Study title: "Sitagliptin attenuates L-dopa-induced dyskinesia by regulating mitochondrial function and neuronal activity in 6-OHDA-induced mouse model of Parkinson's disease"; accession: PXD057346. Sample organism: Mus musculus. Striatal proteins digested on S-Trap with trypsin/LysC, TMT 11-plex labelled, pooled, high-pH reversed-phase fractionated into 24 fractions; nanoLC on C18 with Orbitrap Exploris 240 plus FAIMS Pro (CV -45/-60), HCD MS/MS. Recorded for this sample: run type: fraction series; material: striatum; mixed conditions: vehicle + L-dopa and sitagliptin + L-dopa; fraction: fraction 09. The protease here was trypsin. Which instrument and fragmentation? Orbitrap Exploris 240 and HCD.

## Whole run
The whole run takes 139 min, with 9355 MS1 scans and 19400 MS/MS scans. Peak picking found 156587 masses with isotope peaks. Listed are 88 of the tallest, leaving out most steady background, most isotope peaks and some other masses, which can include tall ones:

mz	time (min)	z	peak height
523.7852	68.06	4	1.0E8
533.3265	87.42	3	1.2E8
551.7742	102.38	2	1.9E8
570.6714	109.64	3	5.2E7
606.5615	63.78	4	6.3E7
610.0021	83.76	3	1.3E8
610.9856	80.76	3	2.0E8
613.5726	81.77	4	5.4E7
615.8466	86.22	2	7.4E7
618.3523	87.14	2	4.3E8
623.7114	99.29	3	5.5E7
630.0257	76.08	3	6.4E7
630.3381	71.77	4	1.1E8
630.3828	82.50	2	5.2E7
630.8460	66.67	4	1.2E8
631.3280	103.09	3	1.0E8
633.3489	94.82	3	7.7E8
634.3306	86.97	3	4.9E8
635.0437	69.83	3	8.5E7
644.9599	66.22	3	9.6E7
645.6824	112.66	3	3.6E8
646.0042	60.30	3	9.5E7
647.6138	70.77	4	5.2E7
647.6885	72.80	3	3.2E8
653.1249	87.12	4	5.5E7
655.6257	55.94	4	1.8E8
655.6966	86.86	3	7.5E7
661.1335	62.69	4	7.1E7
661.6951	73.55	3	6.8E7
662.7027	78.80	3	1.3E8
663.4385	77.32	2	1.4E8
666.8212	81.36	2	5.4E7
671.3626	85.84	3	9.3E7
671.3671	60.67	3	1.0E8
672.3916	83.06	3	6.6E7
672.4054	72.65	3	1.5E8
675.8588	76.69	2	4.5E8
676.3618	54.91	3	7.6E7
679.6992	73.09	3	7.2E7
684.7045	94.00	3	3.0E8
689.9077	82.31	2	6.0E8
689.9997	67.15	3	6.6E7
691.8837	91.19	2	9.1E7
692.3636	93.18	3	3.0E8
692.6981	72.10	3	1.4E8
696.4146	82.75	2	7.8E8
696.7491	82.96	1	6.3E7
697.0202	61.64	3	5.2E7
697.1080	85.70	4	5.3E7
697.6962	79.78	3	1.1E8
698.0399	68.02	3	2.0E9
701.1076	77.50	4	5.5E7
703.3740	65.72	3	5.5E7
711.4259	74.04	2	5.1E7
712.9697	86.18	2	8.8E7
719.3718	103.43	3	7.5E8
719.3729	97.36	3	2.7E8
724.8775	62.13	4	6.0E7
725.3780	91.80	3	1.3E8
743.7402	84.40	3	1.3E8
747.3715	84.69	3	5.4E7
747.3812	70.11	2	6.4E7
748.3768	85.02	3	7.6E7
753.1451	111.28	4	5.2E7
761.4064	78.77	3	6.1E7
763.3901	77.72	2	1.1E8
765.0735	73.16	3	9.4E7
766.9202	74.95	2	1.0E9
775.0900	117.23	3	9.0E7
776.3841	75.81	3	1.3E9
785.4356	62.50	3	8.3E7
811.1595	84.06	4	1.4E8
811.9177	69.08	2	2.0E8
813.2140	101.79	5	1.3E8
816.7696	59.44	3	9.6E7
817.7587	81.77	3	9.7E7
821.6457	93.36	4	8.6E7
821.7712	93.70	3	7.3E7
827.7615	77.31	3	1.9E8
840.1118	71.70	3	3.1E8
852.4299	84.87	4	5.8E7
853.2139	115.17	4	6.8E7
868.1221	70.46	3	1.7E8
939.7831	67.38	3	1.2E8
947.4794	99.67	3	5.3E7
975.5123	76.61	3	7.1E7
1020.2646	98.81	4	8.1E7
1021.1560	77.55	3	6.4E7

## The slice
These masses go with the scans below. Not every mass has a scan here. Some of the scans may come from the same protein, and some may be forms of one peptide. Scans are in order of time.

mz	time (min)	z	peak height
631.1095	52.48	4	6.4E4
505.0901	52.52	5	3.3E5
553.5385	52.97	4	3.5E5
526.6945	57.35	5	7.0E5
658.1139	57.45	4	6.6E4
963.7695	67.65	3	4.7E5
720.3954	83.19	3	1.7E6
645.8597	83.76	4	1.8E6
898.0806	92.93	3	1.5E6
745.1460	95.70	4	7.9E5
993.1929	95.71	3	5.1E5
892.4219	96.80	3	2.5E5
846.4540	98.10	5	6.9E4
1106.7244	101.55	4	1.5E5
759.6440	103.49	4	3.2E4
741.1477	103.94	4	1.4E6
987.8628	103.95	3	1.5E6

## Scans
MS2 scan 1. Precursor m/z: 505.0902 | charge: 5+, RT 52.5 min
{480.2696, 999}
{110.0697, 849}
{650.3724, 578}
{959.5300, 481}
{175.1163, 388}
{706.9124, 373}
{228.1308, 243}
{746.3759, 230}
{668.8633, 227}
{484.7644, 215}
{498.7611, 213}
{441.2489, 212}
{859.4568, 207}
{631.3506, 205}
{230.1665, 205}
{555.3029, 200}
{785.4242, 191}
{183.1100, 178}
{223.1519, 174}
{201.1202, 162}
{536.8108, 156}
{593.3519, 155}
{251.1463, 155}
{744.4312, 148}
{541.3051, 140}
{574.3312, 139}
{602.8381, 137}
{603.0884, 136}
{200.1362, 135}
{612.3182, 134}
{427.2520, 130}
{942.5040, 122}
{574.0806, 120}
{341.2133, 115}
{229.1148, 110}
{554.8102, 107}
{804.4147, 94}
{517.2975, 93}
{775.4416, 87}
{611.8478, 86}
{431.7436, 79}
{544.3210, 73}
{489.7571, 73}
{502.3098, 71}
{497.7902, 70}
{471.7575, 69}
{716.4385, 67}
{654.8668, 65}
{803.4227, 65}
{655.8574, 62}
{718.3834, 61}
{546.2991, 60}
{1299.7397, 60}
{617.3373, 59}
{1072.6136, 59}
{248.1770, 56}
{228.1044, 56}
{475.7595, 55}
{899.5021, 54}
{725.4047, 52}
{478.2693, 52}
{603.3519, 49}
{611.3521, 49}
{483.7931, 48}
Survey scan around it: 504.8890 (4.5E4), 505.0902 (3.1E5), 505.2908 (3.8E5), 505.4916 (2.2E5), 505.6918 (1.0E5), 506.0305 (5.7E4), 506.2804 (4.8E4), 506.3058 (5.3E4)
Peak identities: 175.1163: y1 +R; 431.7436: y5^2+; 959.5300: y6 +P; 480.2696: y6^2+; 1072.6136: y7 +I; 536.8108: y7^2+; 593.3519: y8^2+ +L; 1299.7397: y9 +N; 650.3724: y9^2+; 706.9124: y10^2+ +I; 775.4416: y11^2+ +H; 517.2975: y11^3+; 229.1148: b2 +LD; 859.4568: b6; 555.3029: b8^2+ +LH; 611.8478: b9^2+ +I; 668.8633: b10^2+ +N; 725.4047: b11^2+ +L; 942.5040: y6-NH3; 471.7575: y6-NH3^2+; 546.2991: b8-H2O^2+; 602.8381: b9-H2O^2+; 201.1202: a2; 200.1362: internal IN-CO; 223.1519: internal LH-CO; 228.1308: internal IN; 251.1463: internal LH; 341.2133: internal INL; 478.2693: internal LHIN; 502.3098: internal SGK(tmt); 544.3210: internal GK(tmt)E; 617.3373: internal DSGK(tmt); 631.3506: internal SGK(tmt)E; 785.4242: internal PSK(tmt)QD; 110.0697: Imm-H; 230.1665: cleaved tag
Peptide matches:
1. LDSGK(tmt)ELHINLIPSK(tmt)QDR 99%
Source protein: Heat shock protein HSP 90-alpha (Hsp90aa1, P07901)

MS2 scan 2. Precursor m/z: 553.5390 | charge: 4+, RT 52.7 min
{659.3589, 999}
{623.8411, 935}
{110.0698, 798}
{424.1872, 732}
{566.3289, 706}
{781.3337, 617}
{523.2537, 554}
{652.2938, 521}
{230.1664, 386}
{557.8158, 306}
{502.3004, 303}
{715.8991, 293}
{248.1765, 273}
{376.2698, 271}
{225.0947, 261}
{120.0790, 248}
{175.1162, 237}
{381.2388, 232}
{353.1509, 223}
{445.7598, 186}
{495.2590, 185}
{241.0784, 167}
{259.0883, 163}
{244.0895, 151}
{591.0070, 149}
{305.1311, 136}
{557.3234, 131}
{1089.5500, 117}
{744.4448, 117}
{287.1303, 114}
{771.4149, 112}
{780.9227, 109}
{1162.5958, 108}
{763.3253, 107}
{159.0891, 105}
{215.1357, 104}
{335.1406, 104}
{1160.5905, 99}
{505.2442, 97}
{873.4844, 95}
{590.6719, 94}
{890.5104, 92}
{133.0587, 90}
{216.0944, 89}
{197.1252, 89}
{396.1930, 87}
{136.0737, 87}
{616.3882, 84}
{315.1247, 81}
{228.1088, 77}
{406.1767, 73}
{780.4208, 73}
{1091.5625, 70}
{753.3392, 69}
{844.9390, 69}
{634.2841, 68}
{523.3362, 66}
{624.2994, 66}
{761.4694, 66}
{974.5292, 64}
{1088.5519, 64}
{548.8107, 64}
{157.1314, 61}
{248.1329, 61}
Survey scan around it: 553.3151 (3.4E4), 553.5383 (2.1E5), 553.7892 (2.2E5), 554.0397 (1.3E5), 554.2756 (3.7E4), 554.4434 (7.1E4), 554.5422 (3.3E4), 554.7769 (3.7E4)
Peak identities: 175.1162: y1 +R; 761.4694: y4 +QTK(tmt); 381.2388: y4^2+; 890.5104: y5 +E; 445.7598: y5^2+; 502.3004: y6^2+ +L; 566.3289: y7^2+ +Q; 623.8411: y8^2+ +D; 659.3589: y9^2+ +A; 715.8991: y10^2+ +L; 780.4208: y11^2+ +E; 844.9390: y12^2+ +E; 225.0947: b2 +HS; 353.1509: b3 +Q; 424.1872: b4 +A; 523.2537: b5 +V; 652.2938: b6 +E; 781.3337: b7 +E; 616.3882: y3-NH3; 744.4448: y4-NH3; 873.4844: y5-NH3; 557.3234: y7-H2O^2+; 557.8158: y7-NH3^2+; 771.4149: y11-H2O^2+; 335.1406: b3-H2O; 406.1767: b4-H2O; 505.2442: b5-H2O; 634.2841: b6-H2O; 763.3253: b7-H2O; 396.1930: a4; 495.2590: a5; 624.2994: a6; 753.3392: a7; 216.0944: internal SQ; 241.0784: internal EE-H2O; 244.0895: internal DQ; 259.0883: internal EE; 287.1303: internal SQA; 315.1247: internal ADQ; 110.0698: Imm-H; 230.1664: cleaved tag; 780.9227: y11^2+ 13C
Peptide matches:
1. HSQAVEELADQLEQTK(tmt)R 99%
Source protein: Myosin-9 (Myh9, Q8VDD5)

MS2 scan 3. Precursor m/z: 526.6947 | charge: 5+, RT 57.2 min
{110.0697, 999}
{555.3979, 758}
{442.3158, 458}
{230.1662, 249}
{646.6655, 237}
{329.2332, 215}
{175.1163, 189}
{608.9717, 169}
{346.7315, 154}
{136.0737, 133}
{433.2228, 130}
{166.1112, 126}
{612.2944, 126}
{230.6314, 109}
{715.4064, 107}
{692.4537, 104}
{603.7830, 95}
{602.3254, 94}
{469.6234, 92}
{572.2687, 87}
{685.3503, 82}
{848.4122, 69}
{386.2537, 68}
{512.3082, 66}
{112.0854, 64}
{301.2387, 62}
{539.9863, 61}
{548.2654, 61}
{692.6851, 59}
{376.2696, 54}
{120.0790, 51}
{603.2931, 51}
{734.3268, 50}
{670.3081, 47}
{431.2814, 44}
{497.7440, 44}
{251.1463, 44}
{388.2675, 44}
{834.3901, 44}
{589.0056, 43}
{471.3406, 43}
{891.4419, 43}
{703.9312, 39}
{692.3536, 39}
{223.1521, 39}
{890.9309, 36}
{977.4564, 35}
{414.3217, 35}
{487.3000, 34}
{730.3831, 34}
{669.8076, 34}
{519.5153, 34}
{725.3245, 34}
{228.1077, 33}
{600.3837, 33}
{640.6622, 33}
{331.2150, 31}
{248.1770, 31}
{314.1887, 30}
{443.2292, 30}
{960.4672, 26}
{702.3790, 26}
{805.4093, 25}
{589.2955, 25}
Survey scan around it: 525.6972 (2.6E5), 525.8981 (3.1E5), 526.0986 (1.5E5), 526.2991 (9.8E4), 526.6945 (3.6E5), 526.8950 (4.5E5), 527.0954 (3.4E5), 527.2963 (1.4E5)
Peak identities: 175.1163: y1 +R; 331.2150: y2 +R; 166.1112: y2^2+; 230.6314: y3^2+ +E; 589.2955: y4 +E; 702.3790: y5 +L; 433.2228: y6^2+ +Y; 497.7440: y7^2+ +E; 548.2654: y8^2+ +T; 612.2944: y9^2+ +Q; 669.8076: y10^2+ +D; 734.3268: y11^2+ +E; 608.9717: y12^3+ +K(tmt); 646.6655: y13^3+ +L; 692.3536: y14^3+ +H; 329.2332: b1 +(tmt)-V; 442.3158: b2 +I; 555.3979: b3 +L; 692.4537: b4 +H; 346.7315: b4^2+; 388.2675: b6^3+ +LK(tmt); 431.2814: b7^3+ +E; 703.9312: b8^2+ +D; 469.6234: b8^3+; 512.3082: b9^3+ +Q; 589.0056: b11^3+ +TE; 314.1887: y2-NH3; 443.2292: y3-NH3; 572.2687: y4-NH3; 685.3503: y5-NH3; 848.4122: y6-NH3; 977.4564: y7-NH3; 603.2931: y9-H2O^2+; 603.7830: y9-NH3^2+; 725.3245: y11-H2O^2+; 301.2387: a1; 414.3217: a2; 223.1521: internal LH-CO; 251.1463: internal LH; 471.3406: internal LK(tmt); 487.3000: internal K(tmt)E; 600.3837: internal LK(tmt)E; 602.3254: internal K(tmt)ED; 715.4064: internal LK(tmt)ED; 730.3831: internal K(tmt)EDQ; 110.0697: Imm-H; 112.0854: Imm-R-NH3; 136.0737: Imm-Y; 230.1662: cleaved tag; 670.3081: y10^2+ 13C; 692.6851: y14^3+ 13C
Peptide matches:
1. (tmt)-VILHLK(tmt)EDQTEYLEERR 99%
Source protein: Heat shock protein HSP 90-alpha (Hsp90aa1, P07901) (or a close relative)

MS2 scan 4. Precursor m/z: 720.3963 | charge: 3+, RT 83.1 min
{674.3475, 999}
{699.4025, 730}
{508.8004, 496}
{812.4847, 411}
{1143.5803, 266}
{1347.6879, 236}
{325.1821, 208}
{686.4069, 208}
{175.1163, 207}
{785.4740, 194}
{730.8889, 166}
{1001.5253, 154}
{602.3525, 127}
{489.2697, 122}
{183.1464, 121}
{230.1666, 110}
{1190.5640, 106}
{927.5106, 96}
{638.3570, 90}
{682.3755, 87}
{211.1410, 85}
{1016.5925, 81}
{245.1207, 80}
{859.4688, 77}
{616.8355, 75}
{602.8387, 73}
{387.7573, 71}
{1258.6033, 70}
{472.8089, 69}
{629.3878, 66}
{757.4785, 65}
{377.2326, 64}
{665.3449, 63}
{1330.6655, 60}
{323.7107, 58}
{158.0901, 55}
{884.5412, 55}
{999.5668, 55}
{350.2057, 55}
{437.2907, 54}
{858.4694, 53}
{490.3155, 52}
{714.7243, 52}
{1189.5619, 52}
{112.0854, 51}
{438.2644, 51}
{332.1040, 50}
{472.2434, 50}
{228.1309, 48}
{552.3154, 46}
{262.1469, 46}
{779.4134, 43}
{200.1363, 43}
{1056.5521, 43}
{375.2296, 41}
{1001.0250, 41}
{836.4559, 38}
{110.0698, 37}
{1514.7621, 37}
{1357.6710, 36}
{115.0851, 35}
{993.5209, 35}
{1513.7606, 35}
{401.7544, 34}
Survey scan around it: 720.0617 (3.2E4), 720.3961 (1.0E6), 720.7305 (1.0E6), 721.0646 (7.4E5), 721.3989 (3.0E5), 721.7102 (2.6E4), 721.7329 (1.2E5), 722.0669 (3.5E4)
Peak identities: 175.1163: y1 +R; 262.1469: y2 +S; 375.2296: y3 +L; 489.2697: y4 +N; 602.3525: y5 +L; 699.4025: y6 +P; 350.2057: y6^2+; 812.4847: y7 +I; 927.5106: y8 +D; 1056.5521: y9 +E; 1143.5803: y10 +S; 1258.6033: y11 +D; 1357.6710: y12 +V; 1513.7606: y14 +GV; 377.2326: b1 +(tmt)-F; 490.3155: b2 +I; 323.7107: b3^2+ +R; 401.7544: b5^2+ +GV; 1016.5925: b7 +VD; 508.8004: b7^2+; 552.3154: b8^2+ +S; 616.8355: b9^2+ +E; 1347.6879: b10 +D; 674.3475: b10^2+; 730.8889: b11^2+ +I; 779.4134: b12^2+ +P; 158.0901: y1-NH3; 245.1207: y2-NH3; 472.2434: y4-NH3; 682.3755: y6-NH3; 629.3878: b3-NH3; 686.4069: b4-NH3; 785.4740: b5-NH3; 884.5412: b6-NH3; 999.5668: b7-NH3; 1330.6655: b10-NH3; 665.3449: b10-H2O^2+; 714.7243: parent-NH3^3+; 183.1464: internal IP-CO; 200.1363: internal LN-CO; 211.1410: internal IP; 228.1309: internal LN; 325.1821: internal PLN; 332.1040: internal DSE; 438.2644: internal IPLN; 112.0854: Imm-R-NH3; 230.1666: cleaved tag; 1514.7621: y14 13C
Peptide matches:
1. (tmt)-FIRGVVDSEDIPLNLSR 50%
2. (tmt)-FIRGVVDSEDLPLNISR 50%
Source protein: Heat shock protein HSP 90-alpha (Hsp90aa1, P07901) (or a close relative)

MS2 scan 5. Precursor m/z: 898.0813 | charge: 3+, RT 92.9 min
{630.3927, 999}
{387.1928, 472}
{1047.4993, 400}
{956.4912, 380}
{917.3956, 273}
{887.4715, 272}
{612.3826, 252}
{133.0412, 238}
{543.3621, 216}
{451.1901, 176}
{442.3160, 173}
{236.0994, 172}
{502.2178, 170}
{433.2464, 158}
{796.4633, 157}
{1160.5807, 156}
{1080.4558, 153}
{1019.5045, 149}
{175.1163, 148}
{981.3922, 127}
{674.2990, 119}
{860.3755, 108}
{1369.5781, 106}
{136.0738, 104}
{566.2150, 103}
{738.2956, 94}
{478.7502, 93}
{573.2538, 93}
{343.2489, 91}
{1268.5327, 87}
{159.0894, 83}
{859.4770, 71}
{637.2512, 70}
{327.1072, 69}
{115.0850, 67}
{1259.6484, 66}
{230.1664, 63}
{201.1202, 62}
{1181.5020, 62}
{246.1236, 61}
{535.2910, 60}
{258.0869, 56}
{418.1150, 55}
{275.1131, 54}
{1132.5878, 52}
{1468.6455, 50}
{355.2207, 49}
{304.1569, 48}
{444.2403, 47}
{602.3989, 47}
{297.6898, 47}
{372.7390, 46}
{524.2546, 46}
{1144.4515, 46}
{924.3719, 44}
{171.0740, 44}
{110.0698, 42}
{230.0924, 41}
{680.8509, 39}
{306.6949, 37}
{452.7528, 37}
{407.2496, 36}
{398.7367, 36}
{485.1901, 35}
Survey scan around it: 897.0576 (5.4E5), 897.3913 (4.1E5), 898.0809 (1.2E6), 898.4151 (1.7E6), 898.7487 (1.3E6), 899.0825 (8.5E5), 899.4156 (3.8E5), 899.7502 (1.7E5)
Peak identities: 175.1163: y1 +R; 304.1569: y2 +E; 451.1901: y3 +M(ox); 566.2150: y4 +N(deam); 637.2512: y5 +A; 738.2956: y6 +T; 924.3719: y7 +W; 981.3922: y8 +G; 1144.4515: y9 +Y; 343.2489: b1 +(tmt)-L; 442.3160: b2 +V; 543.3621: b3 +T; 630.3927: b4 +S; 887.4715: b6 +PC(cam); 1047.4993: b7 +C(cam); 1160.5807: b8 +I; 1259.6484: b9 +V; 387.1928: y3-CH4SO; 502.2178: y4-CH4SO; 573.2538: y5-CH4SO; 674.2990: y6-CH4SO; 860.3755: y7-CH4SO; 917.3956: y8-CH4SO; 1080.4558: y9-CH4SO; 1181.5020: y10-CH4SO; 1268.5327: y11-CH4SO; 1369.5781: y12-CH4SO; 1468.6455: y13-CH4SO; 612.3826: b4-H2O; 602.3989: a4; 859.4770: a6; 1019.5045: a7; 1132.5878: a8; 201.1202: internal VT; 230.0924: internal PC(cam)-CO; 258.0869: internal PC(cam); 418.1150: internal PC(cam)C(cam); 133.0412: Imm-C(cam); 136.0738: Imm-Y; 159.0894: Imm-W; 230.1664: cleaved tag
Peptide matches:
1. (tmt)-LVTSPC(cam)C(cam)IVTSTYGWTAN(deam)M(ox)ER 99%
Source protein: Heat shock protein HSP 90-alpha (Hsp90aa1, P07901)

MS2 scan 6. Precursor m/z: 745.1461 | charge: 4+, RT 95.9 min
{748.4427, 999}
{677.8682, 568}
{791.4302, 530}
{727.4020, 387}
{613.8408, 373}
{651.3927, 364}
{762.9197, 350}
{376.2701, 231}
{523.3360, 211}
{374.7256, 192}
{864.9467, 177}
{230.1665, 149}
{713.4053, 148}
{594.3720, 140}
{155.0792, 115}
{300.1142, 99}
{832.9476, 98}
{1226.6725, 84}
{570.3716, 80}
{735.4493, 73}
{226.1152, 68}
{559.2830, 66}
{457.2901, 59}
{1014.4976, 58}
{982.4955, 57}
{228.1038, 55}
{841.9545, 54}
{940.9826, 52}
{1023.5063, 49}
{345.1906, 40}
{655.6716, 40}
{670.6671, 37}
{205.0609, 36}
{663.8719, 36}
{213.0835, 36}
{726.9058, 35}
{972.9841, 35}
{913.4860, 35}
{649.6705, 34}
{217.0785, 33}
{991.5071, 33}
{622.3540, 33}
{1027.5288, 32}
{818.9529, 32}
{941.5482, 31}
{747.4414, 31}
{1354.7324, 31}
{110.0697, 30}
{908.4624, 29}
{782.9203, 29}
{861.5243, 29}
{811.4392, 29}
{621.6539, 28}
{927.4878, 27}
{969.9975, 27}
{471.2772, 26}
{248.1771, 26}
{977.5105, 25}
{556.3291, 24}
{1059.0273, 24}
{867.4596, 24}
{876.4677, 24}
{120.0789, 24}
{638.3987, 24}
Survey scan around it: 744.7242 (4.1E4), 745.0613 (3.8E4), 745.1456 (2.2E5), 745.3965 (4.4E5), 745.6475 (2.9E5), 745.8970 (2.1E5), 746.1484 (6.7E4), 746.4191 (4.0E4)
Peak identities: 376.2701: y1 +K(tmt); 523.3360: y2 +F; 594.3720: y3 +A; 651.3927: y4 +G; 748.4427: y5 +P; 374.7256: y5^2+; 861.5243: y6 +L; 345.1906: b1 +(tmt)-D; 559.2830: b3 +VD; 941.5482: b6 +RII; 471.2772: b6^2+; 556.3291: b8^2+ +GL; 1226.6725: b9 +D; 613.8408: b9^2+; 1354.7324: b10 +Q; 677.8682: b10^2+; 727.4020: b11^2+ +V; 762.9197: b12^2+ +A; 791.4302: b13^2+ +G; 864.9467: b14^2+ +M(ox); 908.4624: b15^2+ +S; 972.9841: b16^2+ +E; 1023.5063: b17^2+ +T; 1059.0273: b18^2+ +A; 811.4392: b5-NH3; 782.9203: b13-NH3^2+; 1014.4976: b17-H2O^2+; 155.0792: internal PG; 205.0609: internal GM(ox); 217.0785: internal SE; 226.1152: internal PGA; 120.0789: Imm-F; 230.1665: cleaved tag
Peptide matches:
1. (tmt)-DVDRIIGLDQVAGM(ox)SETALPGAFK(tmt) 99%
Source protein: Myosin-9 (Myh9, Q8VDD5)

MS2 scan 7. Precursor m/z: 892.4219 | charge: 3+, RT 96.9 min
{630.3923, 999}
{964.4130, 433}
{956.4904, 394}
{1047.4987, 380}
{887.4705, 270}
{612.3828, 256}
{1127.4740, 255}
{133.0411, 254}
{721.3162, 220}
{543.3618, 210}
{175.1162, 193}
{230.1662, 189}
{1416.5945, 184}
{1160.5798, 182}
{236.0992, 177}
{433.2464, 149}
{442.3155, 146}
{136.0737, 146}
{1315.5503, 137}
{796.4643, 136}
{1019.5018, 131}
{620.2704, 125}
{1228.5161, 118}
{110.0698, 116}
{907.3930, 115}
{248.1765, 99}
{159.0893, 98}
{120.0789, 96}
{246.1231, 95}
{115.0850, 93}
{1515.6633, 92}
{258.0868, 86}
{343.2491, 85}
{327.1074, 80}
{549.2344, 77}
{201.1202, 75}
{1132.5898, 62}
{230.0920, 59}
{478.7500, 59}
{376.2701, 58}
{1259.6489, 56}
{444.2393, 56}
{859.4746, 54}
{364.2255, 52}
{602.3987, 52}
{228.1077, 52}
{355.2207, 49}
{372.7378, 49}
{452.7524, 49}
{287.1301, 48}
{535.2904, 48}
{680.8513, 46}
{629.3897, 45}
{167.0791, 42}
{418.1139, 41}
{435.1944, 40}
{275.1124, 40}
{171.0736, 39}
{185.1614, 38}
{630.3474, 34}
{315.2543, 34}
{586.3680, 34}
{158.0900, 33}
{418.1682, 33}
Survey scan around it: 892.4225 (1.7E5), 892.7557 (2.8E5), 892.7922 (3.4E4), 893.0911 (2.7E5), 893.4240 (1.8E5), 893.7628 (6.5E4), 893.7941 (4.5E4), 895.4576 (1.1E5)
Compared with scan 5, the neutral mass is about 16.98 Da lighter. Recurring here: scan 5's b2, b3, b4, b6, b7, b8, b9 and y1. Shifted by that mass: scan 5's y4 to 549.2344, y5 to 620.2704, y6 to 721.3162, y7 to 907.3930, y8 to 964.4130.
Peak identities: 175.1162: y1 +R; 435.1944: y3 +ME; 549.2344: y4 +N; 620.2704: y5 +A; 721.3162: y6 +T; 907.3930: y7 +W; 964.4130: y8 +G; 1127.4740: y9 +Y; 1228.5161: y10 +T; 1315.5503: y11 +S; 1416.5945: y12 +T; 1515.6633: y13 +V; 343.2491: b1 +(tmt)-L; 442.3155: b2 +V; 543.3618: b3 +T; 630.3923: b4 +S; 887.4705: b6 +PC(cam); 1047.4987: b7 +C(cam); 1160.5798: b8 +I; 1259.6489: b9 +V; 158.0900: y1-NH3; 287.1301: y2-NH3; 418.1682: y3-NH3; 612.3828: b4-H2O; 315.2543: a1; 602.3987: a4; 859.4746: a6; 1019.5018: a7; 1132.5898: a8; 201.1202: internal VT; 230.0920: internal PC(cam)-CO; 258.0868: internal PC(cam); 418.1139: internal PC(cam)C(cam); 133.0411: Imm-C(cam); 136.0737: Imm-Y; 159.0893: Imm-W; 230.1662: cleaved tag
Peptide matches:
1. (tmt)-LVTSPC(cam)C(cam)IVTSTYGWTANMER 99%
Source protein: Heat shock protein HSP 90-alpha (Hsp90aa1, P07901)

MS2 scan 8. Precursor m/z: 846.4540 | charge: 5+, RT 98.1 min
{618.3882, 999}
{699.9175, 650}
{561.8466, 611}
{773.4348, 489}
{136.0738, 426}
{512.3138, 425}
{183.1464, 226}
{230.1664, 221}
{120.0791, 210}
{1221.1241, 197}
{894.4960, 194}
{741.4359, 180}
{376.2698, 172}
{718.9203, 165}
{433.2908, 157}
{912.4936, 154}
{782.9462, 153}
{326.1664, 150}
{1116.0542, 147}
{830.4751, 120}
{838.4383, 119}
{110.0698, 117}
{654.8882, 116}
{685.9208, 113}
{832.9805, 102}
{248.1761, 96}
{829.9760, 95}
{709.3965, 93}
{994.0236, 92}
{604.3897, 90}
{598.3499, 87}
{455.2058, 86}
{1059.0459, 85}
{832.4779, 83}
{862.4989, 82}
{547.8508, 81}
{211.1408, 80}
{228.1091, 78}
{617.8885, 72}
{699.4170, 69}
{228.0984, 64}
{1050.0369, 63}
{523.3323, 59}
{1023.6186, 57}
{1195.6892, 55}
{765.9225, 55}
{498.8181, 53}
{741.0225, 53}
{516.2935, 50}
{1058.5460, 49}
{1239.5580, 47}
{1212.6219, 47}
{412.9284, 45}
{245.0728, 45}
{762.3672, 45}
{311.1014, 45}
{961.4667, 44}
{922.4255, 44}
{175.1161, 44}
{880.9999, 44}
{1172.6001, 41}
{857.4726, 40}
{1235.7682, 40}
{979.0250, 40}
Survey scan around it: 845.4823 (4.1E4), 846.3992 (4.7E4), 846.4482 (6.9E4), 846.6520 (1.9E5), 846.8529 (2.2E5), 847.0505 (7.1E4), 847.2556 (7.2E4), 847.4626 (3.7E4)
Peak identities: 376.2698: y1 +K(tmt); 433.2908: y2 +G; 709.3965: y4 +FE; 838.4383: y5 +E; 1195.6892: y6 +K(tmt); 598.3499: y6^2+; 654.8882: y7^2+ +L; 718.9203: y8^2+ +Q; 782.9462: y9^2+ +Q; 832.4779: y10^2+ +V; 912.4936: y11^2+ +C(cam); 994.0236: y12^2+ +Y; 1058.5460: y13^2+ +E; 1116.0542: y14^2+ +D; 1172.6001: y15^2+ +I; 1221.1241: y16^2+ +P; 1023.6186: b5; 512.3138: b5^2+; 561.8466: b6^2+ +V; 1235.7682: b7 +I; 618.3882: b7^2+; 699.9175: b8^2+ +Y; 773.4348: b9^2+ +M(ox); 829.9760: b10^2+ +I; 894.4960: b11^2+ +E; 1050.0369: y13-NH3^2+; 183.1464: internal PI-CO; 211.1408: internal PI; 245.0728: internal DE; 311.1014: internal YM(ox); 326.1664: internal PID; 455.2058: internal EPID; 110.0698: Imm-H; 120.0791: Imm-F; 136.0738: Imm-Y; 230.1664: cleaved tag; 830.4751: b10^2+ 13C; 832.9805: y10^2+ 13C; 1059.0459: y13^2+ 13C
Peptide matches:
1. (tmt)-K(tmt)HGLEVIYM(ox)IEPIDEYC(cam)VQQLK(tmt)EFEGK(tmt) 99%
Source protein: Heat shock protein HSP 90-alpha (Hsp90aa1, P07901)

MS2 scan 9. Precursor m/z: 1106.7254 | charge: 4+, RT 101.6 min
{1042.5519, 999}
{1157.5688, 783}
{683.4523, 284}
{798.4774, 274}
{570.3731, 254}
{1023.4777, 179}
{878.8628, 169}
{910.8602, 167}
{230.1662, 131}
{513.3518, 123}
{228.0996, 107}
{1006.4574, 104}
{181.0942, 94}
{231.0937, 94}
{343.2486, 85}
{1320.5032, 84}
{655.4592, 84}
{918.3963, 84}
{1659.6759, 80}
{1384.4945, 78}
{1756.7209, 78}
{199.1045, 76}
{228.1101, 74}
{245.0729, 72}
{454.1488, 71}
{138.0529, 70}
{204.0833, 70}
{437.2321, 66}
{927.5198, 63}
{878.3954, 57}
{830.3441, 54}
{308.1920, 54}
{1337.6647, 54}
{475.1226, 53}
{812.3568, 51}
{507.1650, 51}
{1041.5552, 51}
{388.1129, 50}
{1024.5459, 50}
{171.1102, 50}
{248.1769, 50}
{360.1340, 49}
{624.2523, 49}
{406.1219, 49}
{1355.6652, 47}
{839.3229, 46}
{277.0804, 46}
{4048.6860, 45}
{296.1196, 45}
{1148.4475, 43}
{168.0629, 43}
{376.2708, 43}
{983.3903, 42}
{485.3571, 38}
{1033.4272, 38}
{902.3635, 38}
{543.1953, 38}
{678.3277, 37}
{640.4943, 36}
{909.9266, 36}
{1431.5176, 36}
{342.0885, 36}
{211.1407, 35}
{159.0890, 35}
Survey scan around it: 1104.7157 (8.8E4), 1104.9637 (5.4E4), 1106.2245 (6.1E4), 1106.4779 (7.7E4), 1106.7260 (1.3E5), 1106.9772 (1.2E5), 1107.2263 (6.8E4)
Peak identities: 1384.4945: y12; 910.8602: y16^2+; 343.2486: b1 +(tmt)-L; 513.3518: b3 +GL; 570.3731: b4 +G; 683.4523: b5 +I; 798.4774: b6 +D; 927.5198: b7 +E; 1042.5519: b8 +D; 1157.5688: b9 +D; 1355.6652: b11 +PT; 918.3963: y8-CH4SO; 1033.4272: y9-CH4SO; 1148.4475: y10-CH4SO; 1320.5032: y12-CH4SO; 1659.6759: y15-CH4SO; 1756.7209: y16-CH4SO; 878.8628: y16-CH4SO^2+; 1337.6647: b11-H2O; 485.3571: a3; 655.4592: a5; 171.1102: internal GL; 181.0942: internal PT-H2O; 199.1045: internal PT; 211.1407: internal PL; 231.0937: internal TE; 245.0729: internal DE; 277.0804: internal M(ox)E; 308.1920: internal PPL; 360.1340: internal TEE; 388.1129: internal M(ox)EE-H2O; 406.1219: internal M(ox)EE; 437.2321: internal PPLE; 475.1226: internal DEDD; 230.1662: cleaved tag
Peptide matches:
1. (tmt)-LGLGIDEDDPTVDDTSAAVTEEMPPLEGDDDTSRM(ox)EEVD 90%
Source protein: Heat shock protein HSP 90-alpha (Hsp90aa1, P07901)

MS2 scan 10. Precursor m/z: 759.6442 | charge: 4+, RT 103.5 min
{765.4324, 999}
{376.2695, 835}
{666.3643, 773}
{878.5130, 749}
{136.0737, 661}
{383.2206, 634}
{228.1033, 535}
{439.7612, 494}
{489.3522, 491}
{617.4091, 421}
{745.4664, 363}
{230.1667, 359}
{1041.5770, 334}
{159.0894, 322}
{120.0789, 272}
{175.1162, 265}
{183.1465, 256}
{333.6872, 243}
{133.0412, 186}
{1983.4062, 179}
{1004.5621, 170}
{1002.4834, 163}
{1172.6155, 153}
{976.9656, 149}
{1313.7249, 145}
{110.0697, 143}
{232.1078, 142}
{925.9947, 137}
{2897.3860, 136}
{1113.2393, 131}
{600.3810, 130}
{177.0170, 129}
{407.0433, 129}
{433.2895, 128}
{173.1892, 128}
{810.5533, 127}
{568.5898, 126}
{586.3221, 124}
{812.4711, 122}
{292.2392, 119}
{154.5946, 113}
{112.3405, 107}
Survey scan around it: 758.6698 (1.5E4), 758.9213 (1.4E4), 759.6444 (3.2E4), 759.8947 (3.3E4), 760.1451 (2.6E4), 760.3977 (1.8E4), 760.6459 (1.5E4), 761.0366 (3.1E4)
Peak identities: 376.2695: y1 +K(tmt); 489.3522: y2 +L; 617.4091: y3 +Q; 745.4664: y4 +Q; 1004.5621: y6 +C(cam)V; 666.3643: b4; 333.6872: b4^2+; 765.4324: b5 +V; 383.2206: b5^2+; 878.5130: b6 +I; 439.7612: b6^2+; 1041.5770: b7 +Y; 1172.6155: b8 +M; 600.3810: y3-NH3; 110.0697: Imm-H; 133.0412: Imm-C(cam); 136.0737: Imm-Y; 230.1667: cleaved tag
Peptide matches:
1. (tmt)-HGLEVIYMIEPIDEYC(cam)VQQLK(tmt) 99%
Source protein: Heat shock protein HSP 90-alpha (Hsp90aa1, P07901)

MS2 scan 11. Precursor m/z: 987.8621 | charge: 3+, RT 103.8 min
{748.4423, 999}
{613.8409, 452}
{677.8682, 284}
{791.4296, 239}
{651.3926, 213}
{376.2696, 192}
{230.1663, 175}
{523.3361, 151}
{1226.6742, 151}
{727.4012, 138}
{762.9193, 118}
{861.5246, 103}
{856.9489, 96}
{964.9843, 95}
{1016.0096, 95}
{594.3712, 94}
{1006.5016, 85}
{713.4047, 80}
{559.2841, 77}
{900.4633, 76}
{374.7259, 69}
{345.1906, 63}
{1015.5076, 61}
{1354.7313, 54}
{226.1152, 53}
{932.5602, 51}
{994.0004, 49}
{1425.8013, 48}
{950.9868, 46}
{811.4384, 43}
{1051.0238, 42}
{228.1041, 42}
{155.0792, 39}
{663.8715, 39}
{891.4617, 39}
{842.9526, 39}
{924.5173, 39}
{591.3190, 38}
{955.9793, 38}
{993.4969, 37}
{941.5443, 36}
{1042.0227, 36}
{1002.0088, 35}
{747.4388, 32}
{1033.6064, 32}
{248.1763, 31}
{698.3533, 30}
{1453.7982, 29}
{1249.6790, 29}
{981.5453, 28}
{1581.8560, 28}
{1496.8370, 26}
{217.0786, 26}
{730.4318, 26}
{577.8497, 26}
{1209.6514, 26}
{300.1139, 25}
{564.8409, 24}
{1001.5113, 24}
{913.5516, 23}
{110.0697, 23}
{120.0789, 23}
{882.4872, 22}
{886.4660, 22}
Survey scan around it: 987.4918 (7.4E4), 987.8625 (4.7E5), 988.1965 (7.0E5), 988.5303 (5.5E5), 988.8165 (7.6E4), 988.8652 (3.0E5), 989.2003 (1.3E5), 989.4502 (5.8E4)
Compared with scan 6, this peptide measures about 15.99 Da lighter. The peaks in common include scan 6's b13^2+, y1, y2, y3, y4, y5, y5^2+ and y6. Shifted by that mass, divided by the ion's charge: scan 6's b14^2+ to 856.9489, b15^2+ to 900.4633, b16^2+ to 964.9843, b17^2+ to 1015.5076, b18^2+ to 1051.0238.
Peak identities: 376.2696: y1 +K(tmt); 523.3361: y2 +F; 594.3712: y3 +A; 651.3926: y4 +G; 748.4423: y5 +P; 374.7259: y5^2+; 861.5246: y6 +L; 932.5602: y7 +A; 1033.6064: y8 +T; 1249.6790: y10 +SE; 345.1906: b1 +(tmt)-D; 559.2841: b3 +VD; 941.5443: b6 +RII; 1226.6742: b9 +GLD; 613.8409: b9^2+; 1354.7313: b10 +Q; 677.8682: b10^2+; 1453.7982: b11 +V; 727.4012: b11^2+; 762.9193: b12^2+ +A; 1581.8560: b13 +G; 791.4296: b13^2+; 856.9489: b14^2+ +M; 900.4633: b15^2+ +S; 964.9843: b16^2+ +E; 1015.5076: b17^2+ +T; 1051.0238: b18^2+ +A; 1002.0088: y18-H2O^2+; 698.3533: b4-NH3; 811.4384: b5-NH3; 924.5173: b6-NH3; 981.5453: b7-NH3; 1209.6514: b9-NH3; 891.4617: b15-H2O^2+; 955.9793: b16-H2O^2+; 1006.5016: b17-H2O^2+; 1042.0227: b18-H2O^2+; 913.5516: a6; 1425.8013: a11; 155.0792: internal PG; 217.0786: internal SE; 226.1152: internal PGA; 120.0789: Imm-F; 230.1663: cleaved tag; 1016.0096: b17^2+ 13C
Peptide matches:
1. (tmt)-DVDRIIGLDQVAGMSETALPGAFK(tmt) 99%
Source protein: Myosin-9 (Myh9, Q8VDD5)

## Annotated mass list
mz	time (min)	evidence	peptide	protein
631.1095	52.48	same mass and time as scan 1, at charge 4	LDSGK(tmt)ELHINLIPSK(tmt)QDR	Hsp90aa1
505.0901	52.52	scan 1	LDSGK(tmt)ELHINLIPSK(tmt)QDR	Hsp90aa1
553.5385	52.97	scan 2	HSQAVEELADQLEQTK(tmt)R	Myh9
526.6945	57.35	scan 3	(tmt)-VILHLK(tmt)EDQTEYLEERR	Hsp90aa1 (or a close relative)
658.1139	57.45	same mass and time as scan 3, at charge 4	(tmt)-VILHLK(tmt)EDQTEYLEERR	Hsp90aa1 (or a close relative)
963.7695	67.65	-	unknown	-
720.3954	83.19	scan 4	(tmt)-FIRGVVDSEDIPLNLSR (I or L uncertain)	Hsp90aa1 (or a close relative)
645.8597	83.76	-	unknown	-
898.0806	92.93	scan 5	(tmt)-LVTSPC(cam)C(cam)IVTSTYGWTAN(deam)M(ox)ER	Hsp90aa1
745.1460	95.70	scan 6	(tmt)-DVDRIIGLDQVAGM(ox)SETALPGAFK(tmt)	Myh9
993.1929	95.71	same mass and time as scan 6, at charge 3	(tmt)-DVDRIIGLDQVAGM(ox)SETALPGAFK(tmt)	Myh9
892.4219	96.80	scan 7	(tmt)-LVTSPC(cam)C(cam)IVTSTYGWTANMER	Hsp90aa1
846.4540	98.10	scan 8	(tmt)-K(tmt)HGLEVIYM(ox)IEPIDEYC(cam)VQQLK(tmt)EFEGK(tmt)	Hsp90aa1
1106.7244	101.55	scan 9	(tmt)-LGLGIDEDDPTVDDTSAAVTEEMPPLEGDDDTSRM(ox)EEVD	Hsp90aa1
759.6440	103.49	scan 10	(tmt)-HGLEVIYMIEPIDEYC(cam)VQQLK(tmt)	Hsp90aa1
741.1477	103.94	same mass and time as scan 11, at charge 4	(tmt)-DVDRIIGLDQVAGMSETALPGAFK(tmt)	Myh9
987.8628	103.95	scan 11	(tmt)-DVDRIIGLDQVAGMSETALPGAFK(tmt)	Myh9

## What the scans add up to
- Scans 1, 3, 4, 5, 7, 8, 9 and 10: 7 peptides of Heat shock protein HSP 90-alpha (Hsp90aa1, P07901). These scans cover residues 70-87, 186-202, 385-401, 514-540, 593-613 and 695-733 of its 733 residues. 2 of the peptides could also come from a close relative.
- Scans 2, 6 and 11: 2 peptides of Myosin-9 (Myh9, Q8VDD5). These scans cover residues 614-637 and 1194-1210 of its 1960 residues.